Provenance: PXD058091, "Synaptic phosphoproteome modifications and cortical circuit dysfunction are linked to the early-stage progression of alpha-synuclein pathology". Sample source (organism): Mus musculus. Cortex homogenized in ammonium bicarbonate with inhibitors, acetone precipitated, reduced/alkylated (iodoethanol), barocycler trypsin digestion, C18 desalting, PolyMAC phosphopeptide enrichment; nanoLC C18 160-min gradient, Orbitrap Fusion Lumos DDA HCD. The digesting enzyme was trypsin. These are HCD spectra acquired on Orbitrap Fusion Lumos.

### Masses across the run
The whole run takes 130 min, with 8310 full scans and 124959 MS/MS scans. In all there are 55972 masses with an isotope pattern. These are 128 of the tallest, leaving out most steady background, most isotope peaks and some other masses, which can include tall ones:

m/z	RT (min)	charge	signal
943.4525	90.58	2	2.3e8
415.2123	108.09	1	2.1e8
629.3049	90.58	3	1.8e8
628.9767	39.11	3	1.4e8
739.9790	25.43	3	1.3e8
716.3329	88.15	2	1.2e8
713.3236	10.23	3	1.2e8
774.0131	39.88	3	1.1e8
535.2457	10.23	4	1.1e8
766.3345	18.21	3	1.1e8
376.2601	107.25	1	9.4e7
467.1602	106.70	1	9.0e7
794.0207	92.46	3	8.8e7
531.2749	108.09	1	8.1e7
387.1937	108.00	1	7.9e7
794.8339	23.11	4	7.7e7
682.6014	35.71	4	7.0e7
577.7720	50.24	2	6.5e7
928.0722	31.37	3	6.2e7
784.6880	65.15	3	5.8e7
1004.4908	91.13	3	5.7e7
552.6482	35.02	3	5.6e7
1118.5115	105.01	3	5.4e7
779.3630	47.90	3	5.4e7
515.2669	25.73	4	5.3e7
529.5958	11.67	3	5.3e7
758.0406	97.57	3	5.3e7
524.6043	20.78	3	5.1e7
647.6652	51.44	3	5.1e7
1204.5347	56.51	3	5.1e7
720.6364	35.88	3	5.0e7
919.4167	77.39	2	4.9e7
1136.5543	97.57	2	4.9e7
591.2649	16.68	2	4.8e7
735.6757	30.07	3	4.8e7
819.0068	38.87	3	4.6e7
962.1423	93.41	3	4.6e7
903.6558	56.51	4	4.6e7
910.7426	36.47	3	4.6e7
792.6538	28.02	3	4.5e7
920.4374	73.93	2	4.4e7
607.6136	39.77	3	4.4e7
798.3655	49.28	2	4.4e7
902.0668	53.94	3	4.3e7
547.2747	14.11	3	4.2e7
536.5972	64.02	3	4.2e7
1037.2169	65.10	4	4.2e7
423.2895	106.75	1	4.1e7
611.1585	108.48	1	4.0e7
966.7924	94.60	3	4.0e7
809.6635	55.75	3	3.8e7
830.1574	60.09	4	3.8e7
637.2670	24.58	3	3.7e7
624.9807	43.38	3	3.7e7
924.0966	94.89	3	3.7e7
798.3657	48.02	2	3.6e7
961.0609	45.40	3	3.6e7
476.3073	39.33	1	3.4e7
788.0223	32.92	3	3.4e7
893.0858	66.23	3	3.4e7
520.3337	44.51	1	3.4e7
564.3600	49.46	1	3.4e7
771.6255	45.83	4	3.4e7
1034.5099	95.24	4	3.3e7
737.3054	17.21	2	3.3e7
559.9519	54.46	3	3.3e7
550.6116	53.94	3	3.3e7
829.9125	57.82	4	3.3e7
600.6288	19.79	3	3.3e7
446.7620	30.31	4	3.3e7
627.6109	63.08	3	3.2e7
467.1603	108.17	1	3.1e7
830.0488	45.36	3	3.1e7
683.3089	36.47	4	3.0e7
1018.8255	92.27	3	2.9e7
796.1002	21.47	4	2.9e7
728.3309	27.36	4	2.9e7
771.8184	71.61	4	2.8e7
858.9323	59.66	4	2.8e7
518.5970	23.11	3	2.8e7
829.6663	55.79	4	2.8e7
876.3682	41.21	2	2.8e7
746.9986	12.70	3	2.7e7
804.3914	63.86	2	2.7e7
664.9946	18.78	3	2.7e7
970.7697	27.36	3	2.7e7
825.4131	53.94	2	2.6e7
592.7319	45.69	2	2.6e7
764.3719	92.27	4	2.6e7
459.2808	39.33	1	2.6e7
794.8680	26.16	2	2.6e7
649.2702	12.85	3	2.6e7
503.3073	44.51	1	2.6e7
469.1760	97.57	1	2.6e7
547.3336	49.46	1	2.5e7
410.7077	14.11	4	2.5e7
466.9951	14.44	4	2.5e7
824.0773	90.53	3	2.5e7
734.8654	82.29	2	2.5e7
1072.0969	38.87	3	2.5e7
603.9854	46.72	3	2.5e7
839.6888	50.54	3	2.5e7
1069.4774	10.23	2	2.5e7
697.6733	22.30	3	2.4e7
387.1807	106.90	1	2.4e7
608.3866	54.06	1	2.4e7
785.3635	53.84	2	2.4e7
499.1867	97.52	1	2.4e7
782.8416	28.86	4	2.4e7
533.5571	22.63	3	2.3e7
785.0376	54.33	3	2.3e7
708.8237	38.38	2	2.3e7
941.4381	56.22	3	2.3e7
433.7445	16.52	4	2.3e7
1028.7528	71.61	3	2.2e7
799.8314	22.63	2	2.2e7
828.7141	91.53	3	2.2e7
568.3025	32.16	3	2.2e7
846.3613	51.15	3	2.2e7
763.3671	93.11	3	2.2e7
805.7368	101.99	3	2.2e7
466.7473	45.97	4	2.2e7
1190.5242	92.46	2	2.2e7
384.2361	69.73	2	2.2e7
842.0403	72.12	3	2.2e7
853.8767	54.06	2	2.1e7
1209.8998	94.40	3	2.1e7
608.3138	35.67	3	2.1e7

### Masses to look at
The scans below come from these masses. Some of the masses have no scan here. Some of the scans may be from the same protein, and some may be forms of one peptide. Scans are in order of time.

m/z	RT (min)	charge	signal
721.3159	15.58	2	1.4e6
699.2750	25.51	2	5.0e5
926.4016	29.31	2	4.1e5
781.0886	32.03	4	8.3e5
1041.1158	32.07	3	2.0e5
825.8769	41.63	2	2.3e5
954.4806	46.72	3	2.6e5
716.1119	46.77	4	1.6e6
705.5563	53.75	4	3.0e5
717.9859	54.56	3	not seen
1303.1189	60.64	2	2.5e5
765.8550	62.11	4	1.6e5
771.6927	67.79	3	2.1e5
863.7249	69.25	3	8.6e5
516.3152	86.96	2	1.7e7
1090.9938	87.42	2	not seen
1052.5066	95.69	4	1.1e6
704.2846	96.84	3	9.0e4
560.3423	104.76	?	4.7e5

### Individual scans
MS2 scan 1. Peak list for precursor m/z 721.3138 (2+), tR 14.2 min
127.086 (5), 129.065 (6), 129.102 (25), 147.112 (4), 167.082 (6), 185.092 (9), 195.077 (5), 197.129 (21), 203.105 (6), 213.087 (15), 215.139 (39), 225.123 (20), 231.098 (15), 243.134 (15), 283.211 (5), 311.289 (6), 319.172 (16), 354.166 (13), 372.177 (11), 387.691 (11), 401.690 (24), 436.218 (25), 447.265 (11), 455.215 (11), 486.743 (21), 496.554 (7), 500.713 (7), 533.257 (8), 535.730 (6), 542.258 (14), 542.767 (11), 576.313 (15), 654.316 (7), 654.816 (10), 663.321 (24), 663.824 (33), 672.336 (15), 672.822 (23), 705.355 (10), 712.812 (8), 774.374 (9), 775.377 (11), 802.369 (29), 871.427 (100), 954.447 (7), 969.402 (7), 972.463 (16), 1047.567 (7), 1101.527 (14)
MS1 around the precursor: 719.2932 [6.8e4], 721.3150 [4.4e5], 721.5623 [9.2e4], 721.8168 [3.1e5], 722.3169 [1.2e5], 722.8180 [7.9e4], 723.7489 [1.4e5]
Peaks accounted for:
319.172	y3
447.265	y4
576.313	y5
705.355	y6
969.402	y8
535.730	y9^2
243.134	b2
372.177	b3
774.374	y7-98
387.691	y7-98^2
871.427	y8-98
436.218	y8-98^2
972.463	y9-98
486.743	y9-98^2
1101.527	y10-98
225.123	b2-18
354.166	b3-18
455.215	b4-18
215.139	a2
672.336	precursor-98^2
203.105	int ET-28
213.087	int ET-18
231.098	int ET
Plausible peptides:
  ELETPS(ph)EEKSGR (secure)

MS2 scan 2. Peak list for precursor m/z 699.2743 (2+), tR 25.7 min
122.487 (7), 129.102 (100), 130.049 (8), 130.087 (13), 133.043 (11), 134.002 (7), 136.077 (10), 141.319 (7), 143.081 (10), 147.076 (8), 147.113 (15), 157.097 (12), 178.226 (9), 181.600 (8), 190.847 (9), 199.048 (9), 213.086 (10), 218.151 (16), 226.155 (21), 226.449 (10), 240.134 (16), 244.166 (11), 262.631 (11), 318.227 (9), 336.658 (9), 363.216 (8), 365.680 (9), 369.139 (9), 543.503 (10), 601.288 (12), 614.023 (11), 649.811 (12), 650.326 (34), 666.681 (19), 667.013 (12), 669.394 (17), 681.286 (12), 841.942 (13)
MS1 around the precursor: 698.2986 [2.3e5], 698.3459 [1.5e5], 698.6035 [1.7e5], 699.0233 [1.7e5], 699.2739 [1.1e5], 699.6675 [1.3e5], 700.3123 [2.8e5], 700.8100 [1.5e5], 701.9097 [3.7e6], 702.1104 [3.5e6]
Peaks accounted for: no assignments
Plausible peptides: not identified

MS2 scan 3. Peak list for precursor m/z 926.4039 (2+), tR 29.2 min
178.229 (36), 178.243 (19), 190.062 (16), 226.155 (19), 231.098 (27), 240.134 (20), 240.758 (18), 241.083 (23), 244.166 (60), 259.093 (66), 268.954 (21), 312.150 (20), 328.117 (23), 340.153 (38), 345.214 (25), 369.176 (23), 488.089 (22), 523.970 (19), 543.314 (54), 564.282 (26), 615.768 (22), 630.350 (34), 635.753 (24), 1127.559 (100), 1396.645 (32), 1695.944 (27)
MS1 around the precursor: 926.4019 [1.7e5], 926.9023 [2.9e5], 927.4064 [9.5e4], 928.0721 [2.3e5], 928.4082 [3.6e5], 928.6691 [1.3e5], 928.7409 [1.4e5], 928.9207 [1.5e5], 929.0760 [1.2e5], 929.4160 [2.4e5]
Peaks accounted for:
244.166	y2
345.214	y3
543.314	y5
630.350	y6
1127.559	y11
564.282	y11^2
259.093	b2
226.155	y2-18
241.083	b2-18
340.153	b3-18
231.098	a2
Plausible peptides:
  EEVAS(ph)EPEEAASPTTPK (probable)

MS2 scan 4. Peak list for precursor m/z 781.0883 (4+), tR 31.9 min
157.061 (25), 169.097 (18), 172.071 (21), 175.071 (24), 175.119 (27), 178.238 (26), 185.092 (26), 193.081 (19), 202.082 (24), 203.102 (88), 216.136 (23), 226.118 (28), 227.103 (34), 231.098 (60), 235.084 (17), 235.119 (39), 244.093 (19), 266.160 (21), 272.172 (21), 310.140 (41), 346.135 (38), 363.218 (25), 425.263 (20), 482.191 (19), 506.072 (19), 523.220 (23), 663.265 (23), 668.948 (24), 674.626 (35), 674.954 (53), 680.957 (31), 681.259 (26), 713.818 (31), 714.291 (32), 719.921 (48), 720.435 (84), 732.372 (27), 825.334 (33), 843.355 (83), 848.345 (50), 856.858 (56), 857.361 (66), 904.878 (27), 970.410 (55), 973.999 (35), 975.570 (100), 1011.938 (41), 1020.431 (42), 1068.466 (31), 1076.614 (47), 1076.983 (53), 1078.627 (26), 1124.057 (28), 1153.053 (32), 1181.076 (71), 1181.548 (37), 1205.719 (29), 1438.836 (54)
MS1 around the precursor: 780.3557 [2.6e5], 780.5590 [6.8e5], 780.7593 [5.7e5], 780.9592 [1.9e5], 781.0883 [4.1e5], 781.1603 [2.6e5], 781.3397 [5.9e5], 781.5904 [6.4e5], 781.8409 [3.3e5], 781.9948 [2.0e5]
Peaks accounted for:
193.081	y2
216.136	b2
310.140	b6^2
843.355	b8
1068.466	b10
713.818	b13^2
856.858	b16^2
1020.431	b19^2
1076.983	b20^2
175.071	y2-18
825.334	b8-18
848.345	b16-17^2
346.135	int SSGN
857.361	b16^2 iso1
Plausible peptides:
  SKSDNSSHPQKDDGDNPETIMSSGNVNSSS (probable)

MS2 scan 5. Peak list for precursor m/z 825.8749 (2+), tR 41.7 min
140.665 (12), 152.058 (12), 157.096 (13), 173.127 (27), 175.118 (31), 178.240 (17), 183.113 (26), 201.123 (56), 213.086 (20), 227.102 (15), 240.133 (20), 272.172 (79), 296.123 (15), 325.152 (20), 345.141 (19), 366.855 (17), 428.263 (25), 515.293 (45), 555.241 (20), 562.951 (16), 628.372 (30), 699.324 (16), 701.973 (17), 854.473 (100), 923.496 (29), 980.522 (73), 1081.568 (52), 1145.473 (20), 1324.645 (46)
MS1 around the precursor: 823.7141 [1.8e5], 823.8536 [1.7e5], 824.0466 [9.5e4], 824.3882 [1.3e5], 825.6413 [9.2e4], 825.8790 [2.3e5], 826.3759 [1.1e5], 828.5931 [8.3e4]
Peaks accounted for:
175.118	y1
272.172	y2
428.263	y4
515.293	y5
628.372	y6
854.473	y8
923.496	y9-98
980.522	y10-98
1081.568	y11-98
1324.645	y14-98
325.152	b4-18
555.241	b6-18
201.123	a2
157.096	int VG
227.102	int PE
345.141	int GGET
Plausible peptides:
  EVGGETGS(ph)PELSGVPR (secure)

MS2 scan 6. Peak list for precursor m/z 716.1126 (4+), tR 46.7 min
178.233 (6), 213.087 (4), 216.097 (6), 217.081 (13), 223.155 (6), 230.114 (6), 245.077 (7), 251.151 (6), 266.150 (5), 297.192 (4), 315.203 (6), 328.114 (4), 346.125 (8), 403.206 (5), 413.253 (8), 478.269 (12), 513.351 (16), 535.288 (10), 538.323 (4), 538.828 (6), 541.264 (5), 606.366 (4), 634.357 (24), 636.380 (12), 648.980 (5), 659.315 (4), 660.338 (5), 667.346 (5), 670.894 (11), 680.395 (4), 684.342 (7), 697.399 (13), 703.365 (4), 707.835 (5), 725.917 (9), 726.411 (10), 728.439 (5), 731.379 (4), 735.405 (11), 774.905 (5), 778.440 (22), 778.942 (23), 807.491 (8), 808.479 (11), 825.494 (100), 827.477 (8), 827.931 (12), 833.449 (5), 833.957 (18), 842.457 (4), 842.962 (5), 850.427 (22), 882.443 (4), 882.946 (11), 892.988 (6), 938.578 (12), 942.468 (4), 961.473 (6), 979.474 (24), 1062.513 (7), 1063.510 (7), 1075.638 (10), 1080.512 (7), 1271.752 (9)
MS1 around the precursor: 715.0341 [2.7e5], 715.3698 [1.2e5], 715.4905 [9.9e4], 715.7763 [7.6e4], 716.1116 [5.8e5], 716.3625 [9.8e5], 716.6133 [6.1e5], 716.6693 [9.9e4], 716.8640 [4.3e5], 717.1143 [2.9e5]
Peaks accounted for:
513.351	y4
728.439	y6
825.494	y7
413.253	y7^2
938.578	y8
1075.638	y9
538.323	y9^2
1271.752	y11
636.380	y11^2
315.203	b3
478.269	b4
535.288	b5
634.357	b6
735.405	b7
850.427	b8
979.474	b9
1080.512	b10
807.491	y7-18
670.894	y12-98^2
774.905	y13-18^2
778.440	y14-98^2
882.946	y15-17^2
892.988	y16-98^2
297.192	b3-18
1062.513	b10-18
216.097	int QS
217.081	int TD
223.155	int HI-28
230.114	int TQ
245.077	int DE
251.151	int HI
328.114	int TDE-18
346.125	int TDE
778.942	y14-98^2 iso1
1063.510	b10-18 iso1
Plausible peptides:
  KSVYGVTDETQSQS(ph)PVHIPSQPIRK (secure)

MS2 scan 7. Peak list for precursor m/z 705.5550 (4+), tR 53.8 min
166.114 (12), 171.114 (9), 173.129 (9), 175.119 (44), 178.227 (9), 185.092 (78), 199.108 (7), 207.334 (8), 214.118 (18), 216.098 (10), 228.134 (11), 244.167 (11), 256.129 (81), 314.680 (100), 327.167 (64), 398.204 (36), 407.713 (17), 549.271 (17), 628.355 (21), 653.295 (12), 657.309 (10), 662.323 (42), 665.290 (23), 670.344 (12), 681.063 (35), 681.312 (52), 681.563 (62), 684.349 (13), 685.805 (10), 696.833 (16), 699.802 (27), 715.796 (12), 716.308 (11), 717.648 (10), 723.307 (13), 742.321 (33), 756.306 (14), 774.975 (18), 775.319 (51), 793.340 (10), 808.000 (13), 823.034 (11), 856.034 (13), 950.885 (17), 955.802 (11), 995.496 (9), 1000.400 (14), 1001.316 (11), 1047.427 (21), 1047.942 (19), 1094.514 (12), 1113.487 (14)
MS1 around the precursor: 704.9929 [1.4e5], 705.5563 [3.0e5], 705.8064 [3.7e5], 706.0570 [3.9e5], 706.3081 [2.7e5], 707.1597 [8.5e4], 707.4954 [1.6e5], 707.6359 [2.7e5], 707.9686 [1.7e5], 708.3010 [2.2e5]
Peaks accounted for:
175.119	y1
166.114	y2^2
628.355	y5
314.680	y5^2
407.713	y7^2
549.271	y10^2
662.323	y12^2
214.118	b3
696.833	y13-98^2
681.063	precursor-98^4
228.134	int AVG
681.312	precursor-98^4 iso1
681.563	precursor-98^4 iso2
Plausible peptides:
  AAAAAVGPGLGS(ph)GPGDS(ph)PEGPEADAPERR (probable)

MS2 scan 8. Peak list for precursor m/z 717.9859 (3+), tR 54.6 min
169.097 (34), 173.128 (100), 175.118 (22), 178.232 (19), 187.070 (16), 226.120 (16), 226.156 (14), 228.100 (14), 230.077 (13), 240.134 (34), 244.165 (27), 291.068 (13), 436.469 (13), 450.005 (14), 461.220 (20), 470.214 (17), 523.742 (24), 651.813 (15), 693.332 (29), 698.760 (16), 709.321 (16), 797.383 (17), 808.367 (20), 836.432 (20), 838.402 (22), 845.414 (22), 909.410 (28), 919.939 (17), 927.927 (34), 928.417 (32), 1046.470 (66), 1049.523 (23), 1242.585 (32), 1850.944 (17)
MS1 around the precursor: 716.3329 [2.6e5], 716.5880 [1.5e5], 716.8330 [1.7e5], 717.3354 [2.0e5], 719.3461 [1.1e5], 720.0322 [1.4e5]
Peaks accounted for:
175.118	y1
693.332	y5
808.367	y6
909.410	y7
1046.470	y8
523.742	y8^2
1242.585	y10
927.927	y16-17^2
240.134	b3-98
Plausible peptides:
  S(ph)LGSEEINPVHTDNFQER (favoured)
  SLGS(ph)EEINPVHTDNFQER (outside chance)

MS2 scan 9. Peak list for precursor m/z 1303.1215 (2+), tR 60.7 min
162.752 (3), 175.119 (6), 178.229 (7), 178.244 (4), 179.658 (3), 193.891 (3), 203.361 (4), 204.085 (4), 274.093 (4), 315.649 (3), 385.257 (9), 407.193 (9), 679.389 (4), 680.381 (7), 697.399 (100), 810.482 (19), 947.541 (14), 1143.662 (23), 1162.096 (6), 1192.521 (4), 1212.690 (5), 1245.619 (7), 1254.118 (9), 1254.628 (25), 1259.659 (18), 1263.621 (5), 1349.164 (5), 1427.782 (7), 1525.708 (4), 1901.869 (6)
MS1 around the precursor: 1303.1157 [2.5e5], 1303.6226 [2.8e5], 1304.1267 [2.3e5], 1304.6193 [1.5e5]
Peaks accounted for:
175.119	y1
385.257	y3
697.399	y6
810.482	y7
947.541	y8
1143.662	y10
407.193	b4
679.389	y6-18
1212.690	y11-98
1427.782	y13-98
1254.118	precursor-98^2
1254.628	precursor-98^2 iso1
Plausible peptides:
  SVYGVTDETQSQS(ph)PVHIPSQPIR (probable)

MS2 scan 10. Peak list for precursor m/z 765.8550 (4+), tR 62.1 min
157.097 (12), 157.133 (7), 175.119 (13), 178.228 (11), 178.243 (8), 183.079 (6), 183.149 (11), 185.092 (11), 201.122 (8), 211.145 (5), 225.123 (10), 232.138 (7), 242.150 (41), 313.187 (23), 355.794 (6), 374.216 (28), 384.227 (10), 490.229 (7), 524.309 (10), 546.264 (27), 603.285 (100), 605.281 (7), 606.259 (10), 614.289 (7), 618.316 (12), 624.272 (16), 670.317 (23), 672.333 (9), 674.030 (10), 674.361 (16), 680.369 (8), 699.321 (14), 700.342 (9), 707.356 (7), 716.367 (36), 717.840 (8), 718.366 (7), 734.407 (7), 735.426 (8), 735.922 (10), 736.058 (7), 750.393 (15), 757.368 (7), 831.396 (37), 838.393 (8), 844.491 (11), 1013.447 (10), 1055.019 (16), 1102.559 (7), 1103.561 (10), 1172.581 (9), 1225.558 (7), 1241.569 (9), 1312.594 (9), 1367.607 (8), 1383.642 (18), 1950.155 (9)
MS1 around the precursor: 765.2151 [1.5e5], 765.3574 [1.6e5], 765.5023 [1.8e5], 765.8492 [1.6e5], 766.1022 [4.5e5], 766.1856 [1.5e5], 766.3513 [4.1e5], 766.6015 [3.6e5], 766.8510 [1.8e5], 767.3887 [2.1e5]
Peaks accounted for:
175.119	y1
232.138	y2
374.216	y4
546.264	y6
603.285	y7
716.367	y8
831.396	y9
242.150	b2
313.187	b3
384.227	b4
225.123	b2-17
838.393	b8-17
Plausible peptides:
  LQAALDNEAGGRPAMEPGNGS(ph)LDLGGDAAGR (probable)

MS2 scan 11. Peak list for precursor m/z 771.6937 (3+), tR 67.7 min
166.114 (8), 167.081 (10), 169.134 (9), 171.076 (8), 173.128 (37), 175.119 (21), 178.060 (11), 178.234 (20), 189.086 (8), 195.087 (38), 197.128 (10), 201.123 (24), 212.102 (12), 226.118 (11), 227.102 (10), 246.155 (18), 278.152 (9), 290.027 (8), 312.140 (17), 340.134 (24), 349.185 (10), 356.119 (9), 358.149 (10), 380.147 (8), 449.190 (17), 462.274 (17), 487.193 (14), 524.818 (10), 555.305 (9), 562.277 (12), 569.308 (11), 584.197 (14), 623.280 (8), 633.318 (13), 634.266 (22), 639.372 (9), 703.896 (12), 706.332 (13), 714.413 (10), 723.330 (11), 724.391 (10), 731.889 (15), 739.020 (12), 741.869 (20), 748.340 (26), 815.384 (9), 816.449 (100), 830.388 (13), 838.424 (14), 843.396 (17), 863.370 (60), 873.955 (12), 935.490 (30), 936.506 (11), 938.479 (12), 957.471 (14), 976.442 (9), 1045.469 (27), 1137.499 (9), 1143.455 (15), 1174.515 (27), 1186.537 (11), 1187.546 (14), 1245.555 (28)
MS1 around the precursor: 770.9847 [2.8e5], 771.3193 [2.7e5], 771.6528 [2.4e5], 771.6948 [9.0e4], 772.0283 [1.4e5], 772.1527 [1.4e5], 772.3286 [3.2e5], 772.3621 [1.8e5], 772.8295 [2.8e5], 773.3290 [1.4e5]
Peaks accounted for:
175.119	y1
246.155	y2
569.308	y5
524.818	y9^2
639.372	y11^2
703.896	y12^2
816.449	y14^2
873.955	y15^2
938.479	y16^2
340.134	b3-98
584.197	b5-98
739.020	precursor-98^3
Plausible peptides:
  (ac)-MS(ph)PEDPQETQPLLRPPEAR (secure)

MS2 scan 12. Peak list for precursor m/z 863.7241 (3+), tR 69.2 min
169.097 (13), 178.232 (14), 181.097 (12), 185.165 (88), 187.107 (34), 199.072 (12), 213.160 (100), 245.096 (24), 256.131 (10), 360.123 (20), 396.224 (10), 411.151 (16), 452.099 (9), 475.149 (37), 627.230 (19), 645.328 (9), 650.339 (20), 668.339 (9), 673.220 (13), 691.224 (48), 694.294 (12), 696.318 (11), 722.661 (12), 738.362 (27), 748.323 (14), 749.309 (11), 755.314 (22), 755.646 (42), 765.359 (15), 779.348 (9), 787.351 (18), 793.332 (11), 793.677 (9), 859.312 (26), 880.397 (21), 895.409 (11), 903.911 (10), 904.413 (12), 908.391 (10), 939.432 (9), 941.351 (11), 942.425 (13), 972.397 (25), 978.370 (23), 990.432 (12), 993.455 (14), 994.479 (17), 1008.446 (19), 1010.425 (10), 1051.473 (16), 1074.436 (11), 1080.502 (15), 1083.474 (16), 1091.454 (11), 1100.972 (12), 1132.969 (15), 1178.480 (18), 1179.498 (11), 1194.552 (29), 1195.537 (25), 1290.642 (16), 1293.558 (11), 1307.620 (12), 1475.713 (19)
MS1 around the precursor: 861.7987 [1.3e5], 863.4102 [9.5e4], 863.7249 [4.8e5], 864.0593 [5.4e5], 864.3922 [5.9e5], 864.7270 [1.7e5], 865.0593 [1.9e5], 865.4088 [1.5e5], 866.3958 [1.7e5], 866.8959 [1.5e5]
Peaks accounted for:
187.107	y2
748.323	y6
978.370	y8
1091.454	y9
1178.480	y10
787.351	y14^2
1010.425	y18^2
755.314	y20^3
213.160	b2
169.097	y2-18
256.131	y3-98
650.339	y6-98
765.359	y7-98
880.397	y8-98
993.455	y9-98
1074.436	y9-17
1080.502	y10-98
1194.552	y11-98
1307.620	y12-98
694.294	y12-18^2
1475.713	y14-98
738.362	y14-98^2
903.911	y17-98^2
1083.474	y20-98^2
185.165	a2
245.096	int PM(ox)
360.123	int PM(ox)D
396.224	int PALN
475.149	int PM(ox)DD
691.224	int PM(ox)DDSE
755.646	y20^3 iso1
904.413	y17-98^2 iso1
Plausible peptides:
  LVLPM(ox)DDSEPALNSLDDTRHS(ph)PA (probable)
  LVLPM(ox)DDSEPALNSLDDT(ph)RHSPA (outside chance)

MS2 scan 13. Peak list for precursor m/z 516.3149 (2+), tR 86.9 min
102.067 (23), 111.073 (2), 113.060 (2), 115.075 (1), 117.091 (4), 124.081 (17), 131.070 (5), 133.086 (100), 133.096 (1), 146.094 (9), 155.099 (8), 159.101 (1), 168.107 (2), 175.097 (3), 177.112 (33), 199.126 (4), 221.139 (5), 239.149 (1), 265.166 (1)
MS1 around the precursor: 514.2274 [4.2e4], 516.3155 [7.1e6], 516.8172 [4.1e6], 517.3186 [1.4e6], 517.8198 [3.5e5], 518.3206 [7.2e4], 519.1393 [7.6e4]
Peaks accounted for: no assignments
Plausible peptides:
  TVRAVTKEK (uncertain)

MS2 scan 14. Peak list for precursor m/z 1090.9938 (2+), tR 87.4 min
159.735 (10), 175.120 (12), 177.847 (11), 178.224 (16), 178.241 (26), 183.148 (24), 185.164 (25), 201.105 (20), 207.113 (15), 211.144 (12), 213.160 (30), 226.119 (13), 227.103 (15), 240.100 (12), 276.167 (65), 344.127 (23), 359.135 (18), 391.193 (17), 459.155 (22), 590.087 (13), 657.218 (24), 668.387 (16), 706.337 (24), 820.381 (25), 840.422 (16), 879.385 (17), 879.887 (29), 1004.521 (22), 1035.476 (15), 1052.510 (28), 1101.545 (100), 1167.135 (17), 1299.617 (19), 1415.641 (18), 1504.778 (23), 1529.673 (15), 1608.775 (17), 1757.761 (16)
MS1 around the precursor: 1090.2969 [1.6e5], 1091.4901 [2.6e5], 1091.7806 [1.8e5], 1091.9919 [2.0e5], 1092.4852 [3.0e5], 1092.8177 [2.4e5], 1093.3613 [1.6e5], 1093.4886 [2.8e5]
Peaks accounted for:
175.120	y1
276.167	y2
391.193	y3
706.337	y6
820.381	y7
1101.545	y10
213.160	b2
1299.617	y12-98
1529.673	y14-98
1757.761	y16-98
879.385	y16-98^2
185.164	a2
183.148	int LP-28
211.144	int LP
227.103	int EP
344.127	int PMD
459.155	int PMDD
879.887	y16-98^2 iso1
Plausible peptides:
  LVLPMDDS(ph)EPALNSLDDTR (secure)

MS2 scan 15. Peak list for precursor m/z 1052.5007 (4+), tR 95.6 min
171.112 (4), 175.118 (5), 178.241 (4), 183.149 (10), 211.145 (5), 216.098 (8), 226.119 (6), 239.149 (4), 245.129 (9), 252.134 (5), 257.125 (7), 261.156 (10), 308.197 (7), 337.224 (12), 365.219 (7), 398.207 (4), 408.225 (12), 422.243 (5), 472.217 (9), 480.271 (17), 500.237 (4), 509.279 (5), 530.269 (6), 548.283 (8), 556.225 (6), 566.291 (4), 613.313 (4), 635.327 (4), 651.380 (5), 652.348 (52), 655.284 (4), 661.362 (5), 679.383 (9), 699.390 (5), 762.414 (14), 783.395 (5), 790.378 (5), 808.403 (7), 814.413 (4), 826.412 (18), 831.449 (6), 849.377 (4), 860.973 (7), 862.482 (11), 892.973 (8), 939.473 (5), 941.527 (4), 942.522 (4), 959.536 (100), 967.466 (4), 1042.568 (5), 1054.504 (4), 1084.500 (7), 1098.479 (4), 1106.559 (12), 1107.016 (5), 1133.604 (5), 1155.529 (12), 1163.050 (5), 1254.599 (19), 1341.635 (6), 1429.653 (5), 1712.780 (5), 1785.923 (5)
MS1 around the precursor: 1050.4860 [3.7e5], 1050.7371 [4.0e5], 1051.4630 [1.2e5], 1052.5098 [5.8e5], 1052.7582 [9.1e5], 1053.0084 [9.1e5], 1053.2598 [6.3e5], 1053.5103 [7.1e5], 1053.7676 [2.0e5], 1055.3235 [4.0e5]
Peaks accounted for:
261.156	y2
408.225	y3
652.348	y5
862.482	y7
959.536	y8
480.271	y8^2
1106.559	y9
892.973	y17^2
216.098	b2
472.217	b4
826.412	b7
1084.500	b9
1155.529	b10
1254.599	b11
1341.635	b12
635.327	y5-17
1042.568	y9-64
860.973	y17-64^2
808.403	b7-18
1712.780	b16-98
1163.050	b22-98^2
171.112	int AV
183.149	int IP-28
211.145	int IP
245.129	int PF
252.134	int PGP
257.125	int QQ
308.197	int PPL
365.219	int IPGP
422.243	int PGPLG
500.237	int PTATE
556.225	int PEEEA
699.390	int PPLPFF
Plausible peptides:
  SQQQKPEEEAVSSSQS(ph)PTATEIPGPLGSGLM(ox)PPLPFFNK (uncertain)
  SQQQKPEEEAVSSS(ph)QSPTATEIPGPLGSGLM(ox)PPLPFFNK (outside chance)
  SQQQKPEEEAVSS(ph)SQSPTATEIPGPLGSGLM(ox)PPLPFFNK (outside chance)

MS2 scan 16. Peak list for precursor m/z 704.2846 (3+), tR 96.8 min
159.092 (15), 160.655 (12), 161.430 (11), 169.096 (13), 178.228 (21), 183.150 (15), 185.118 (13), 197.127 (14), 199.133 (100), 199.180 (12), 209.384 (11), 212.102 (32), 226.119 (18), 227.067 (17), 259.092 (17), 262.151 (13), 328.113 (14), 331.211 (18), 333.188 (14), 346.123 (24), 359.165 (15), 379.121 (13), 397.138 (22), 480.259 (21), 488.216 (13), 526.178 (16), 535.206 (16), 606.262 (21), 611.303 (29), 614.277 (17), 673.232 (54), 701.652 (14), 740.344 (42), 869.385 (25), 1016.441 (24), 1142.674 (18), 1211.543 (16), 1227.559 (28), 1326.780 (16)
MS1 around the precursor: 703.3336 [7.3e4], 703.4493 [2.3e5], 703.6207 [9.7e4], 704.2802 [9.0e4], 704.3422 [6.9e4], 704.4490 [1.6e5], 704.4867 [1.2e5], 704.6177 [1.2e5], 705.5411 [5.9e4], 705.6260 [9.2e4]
Peaks accounted for:
262.151	y2
333.188	y3
480.259	y4
611.303	y5
740.344	y6
869.385	y7
1016.441	y8
1227.559	y10
614.277	y10^2
227.067	b2-98
328.113	b3-98
673.232	b6-98
346.123	int SEE
488.216	int PNFE
Plausible peptides:
  (ac)-S(ph)DTSEEIPNFEEMFASR (uncertain)
  (ac)-SDTS(ph)EEIPNFEEMFASR (outside chance)
  (ac)-SDT(ph)SEEIPNFEEMFASR (outside chance)

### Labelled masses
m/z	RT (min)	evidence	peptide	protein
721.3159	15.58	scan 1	ELETPS(ph)EEKSGR	Bcan
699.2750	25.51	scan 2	unknown	-
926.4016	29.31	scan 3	EEVAS(ph)EPEEAASPTTPK	Nop56
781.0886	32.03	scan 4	SKSDNSSHPQKDDGDNPETIMSSGNVNSSS	S1pr1
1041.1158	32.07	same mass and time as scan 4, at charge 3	SKSDNSSHPQKDDGDNPETIMSSGNVNSSS	S1pr1
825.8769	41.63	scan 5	EVGGETGS(ph)PELSGVPR	Bcan
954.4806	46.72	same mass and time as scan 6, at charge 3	KSVYGVTDETQSQS(ph)PVHIPSQPIRK	Rgs6
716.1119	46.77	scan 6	KSVYGVTDETQSQS(ph)PVHIPSQPIRK	Rgs6
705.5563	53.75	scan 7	AAAAAVGPGLGS(ph)GPGDS(ph)PEGPEADAPERR	Vps51
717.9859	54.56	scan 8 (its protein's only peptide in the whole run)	S(ph)LGSEEINPVHTDNFQER (site uncertain)	Cx3cl1 (rests on one peptide)
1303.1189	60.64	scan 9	SVYGVTDETQSQS(ph)PVHIPSQPIR	Rgs6
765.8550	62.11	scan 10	LQAALDNEAGGRPAMEPGNGS(ph)LDLGGDAAGR	Hnrnpu
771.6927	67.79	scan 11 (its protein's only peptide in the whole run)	(ac)-MS(ph)PEDPQETQPLLRPPEAR	Slc2a8 (rests on one peptide)
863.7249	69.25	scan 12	LVLPM(ox)DDSEPALNSLDDTRHS(ph)PA (site uncertain)	Slc9a6
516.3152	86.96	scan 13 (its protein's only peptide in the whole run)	TVRAVTKEK (uncertain)	Pnma8b, if the peptide is right (rests on one peptide)
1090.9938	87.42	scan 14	LVLPMDDS(ph)EPALNSLDDTR	Slc9a6
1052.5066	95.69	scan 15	SQQQKPEEEAVSSSQS(ph)PTATEIPGPLGSGLM(ox)PPLPFFNK (uncertain)	Rtn1, if the peptide is right
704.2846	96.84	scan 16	(ac)-S(ph)DTSEEIPNFEEMFASR (site uncertain)	Ramac
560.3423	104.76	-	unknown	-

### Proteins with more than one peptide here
- Scans 1 and 5: 2 peptides of Brevican core protein (Bcan, Q61361). These scans cover residues 539-554 and 582-593 of its 883 residues.
- Scans 6 and 9: 2 peptides of Regulator of G-protein signaling 6 (Rgs6, Q9Z2H2). These scans cover residues 231-255 of its 472 residues.
- Scans 12 and 14: 2 peptides of Sodium/hydrogen exchanger 6 (Slc9a6, A1L3P4). These scans cover residues 680-702 of its 702 residues.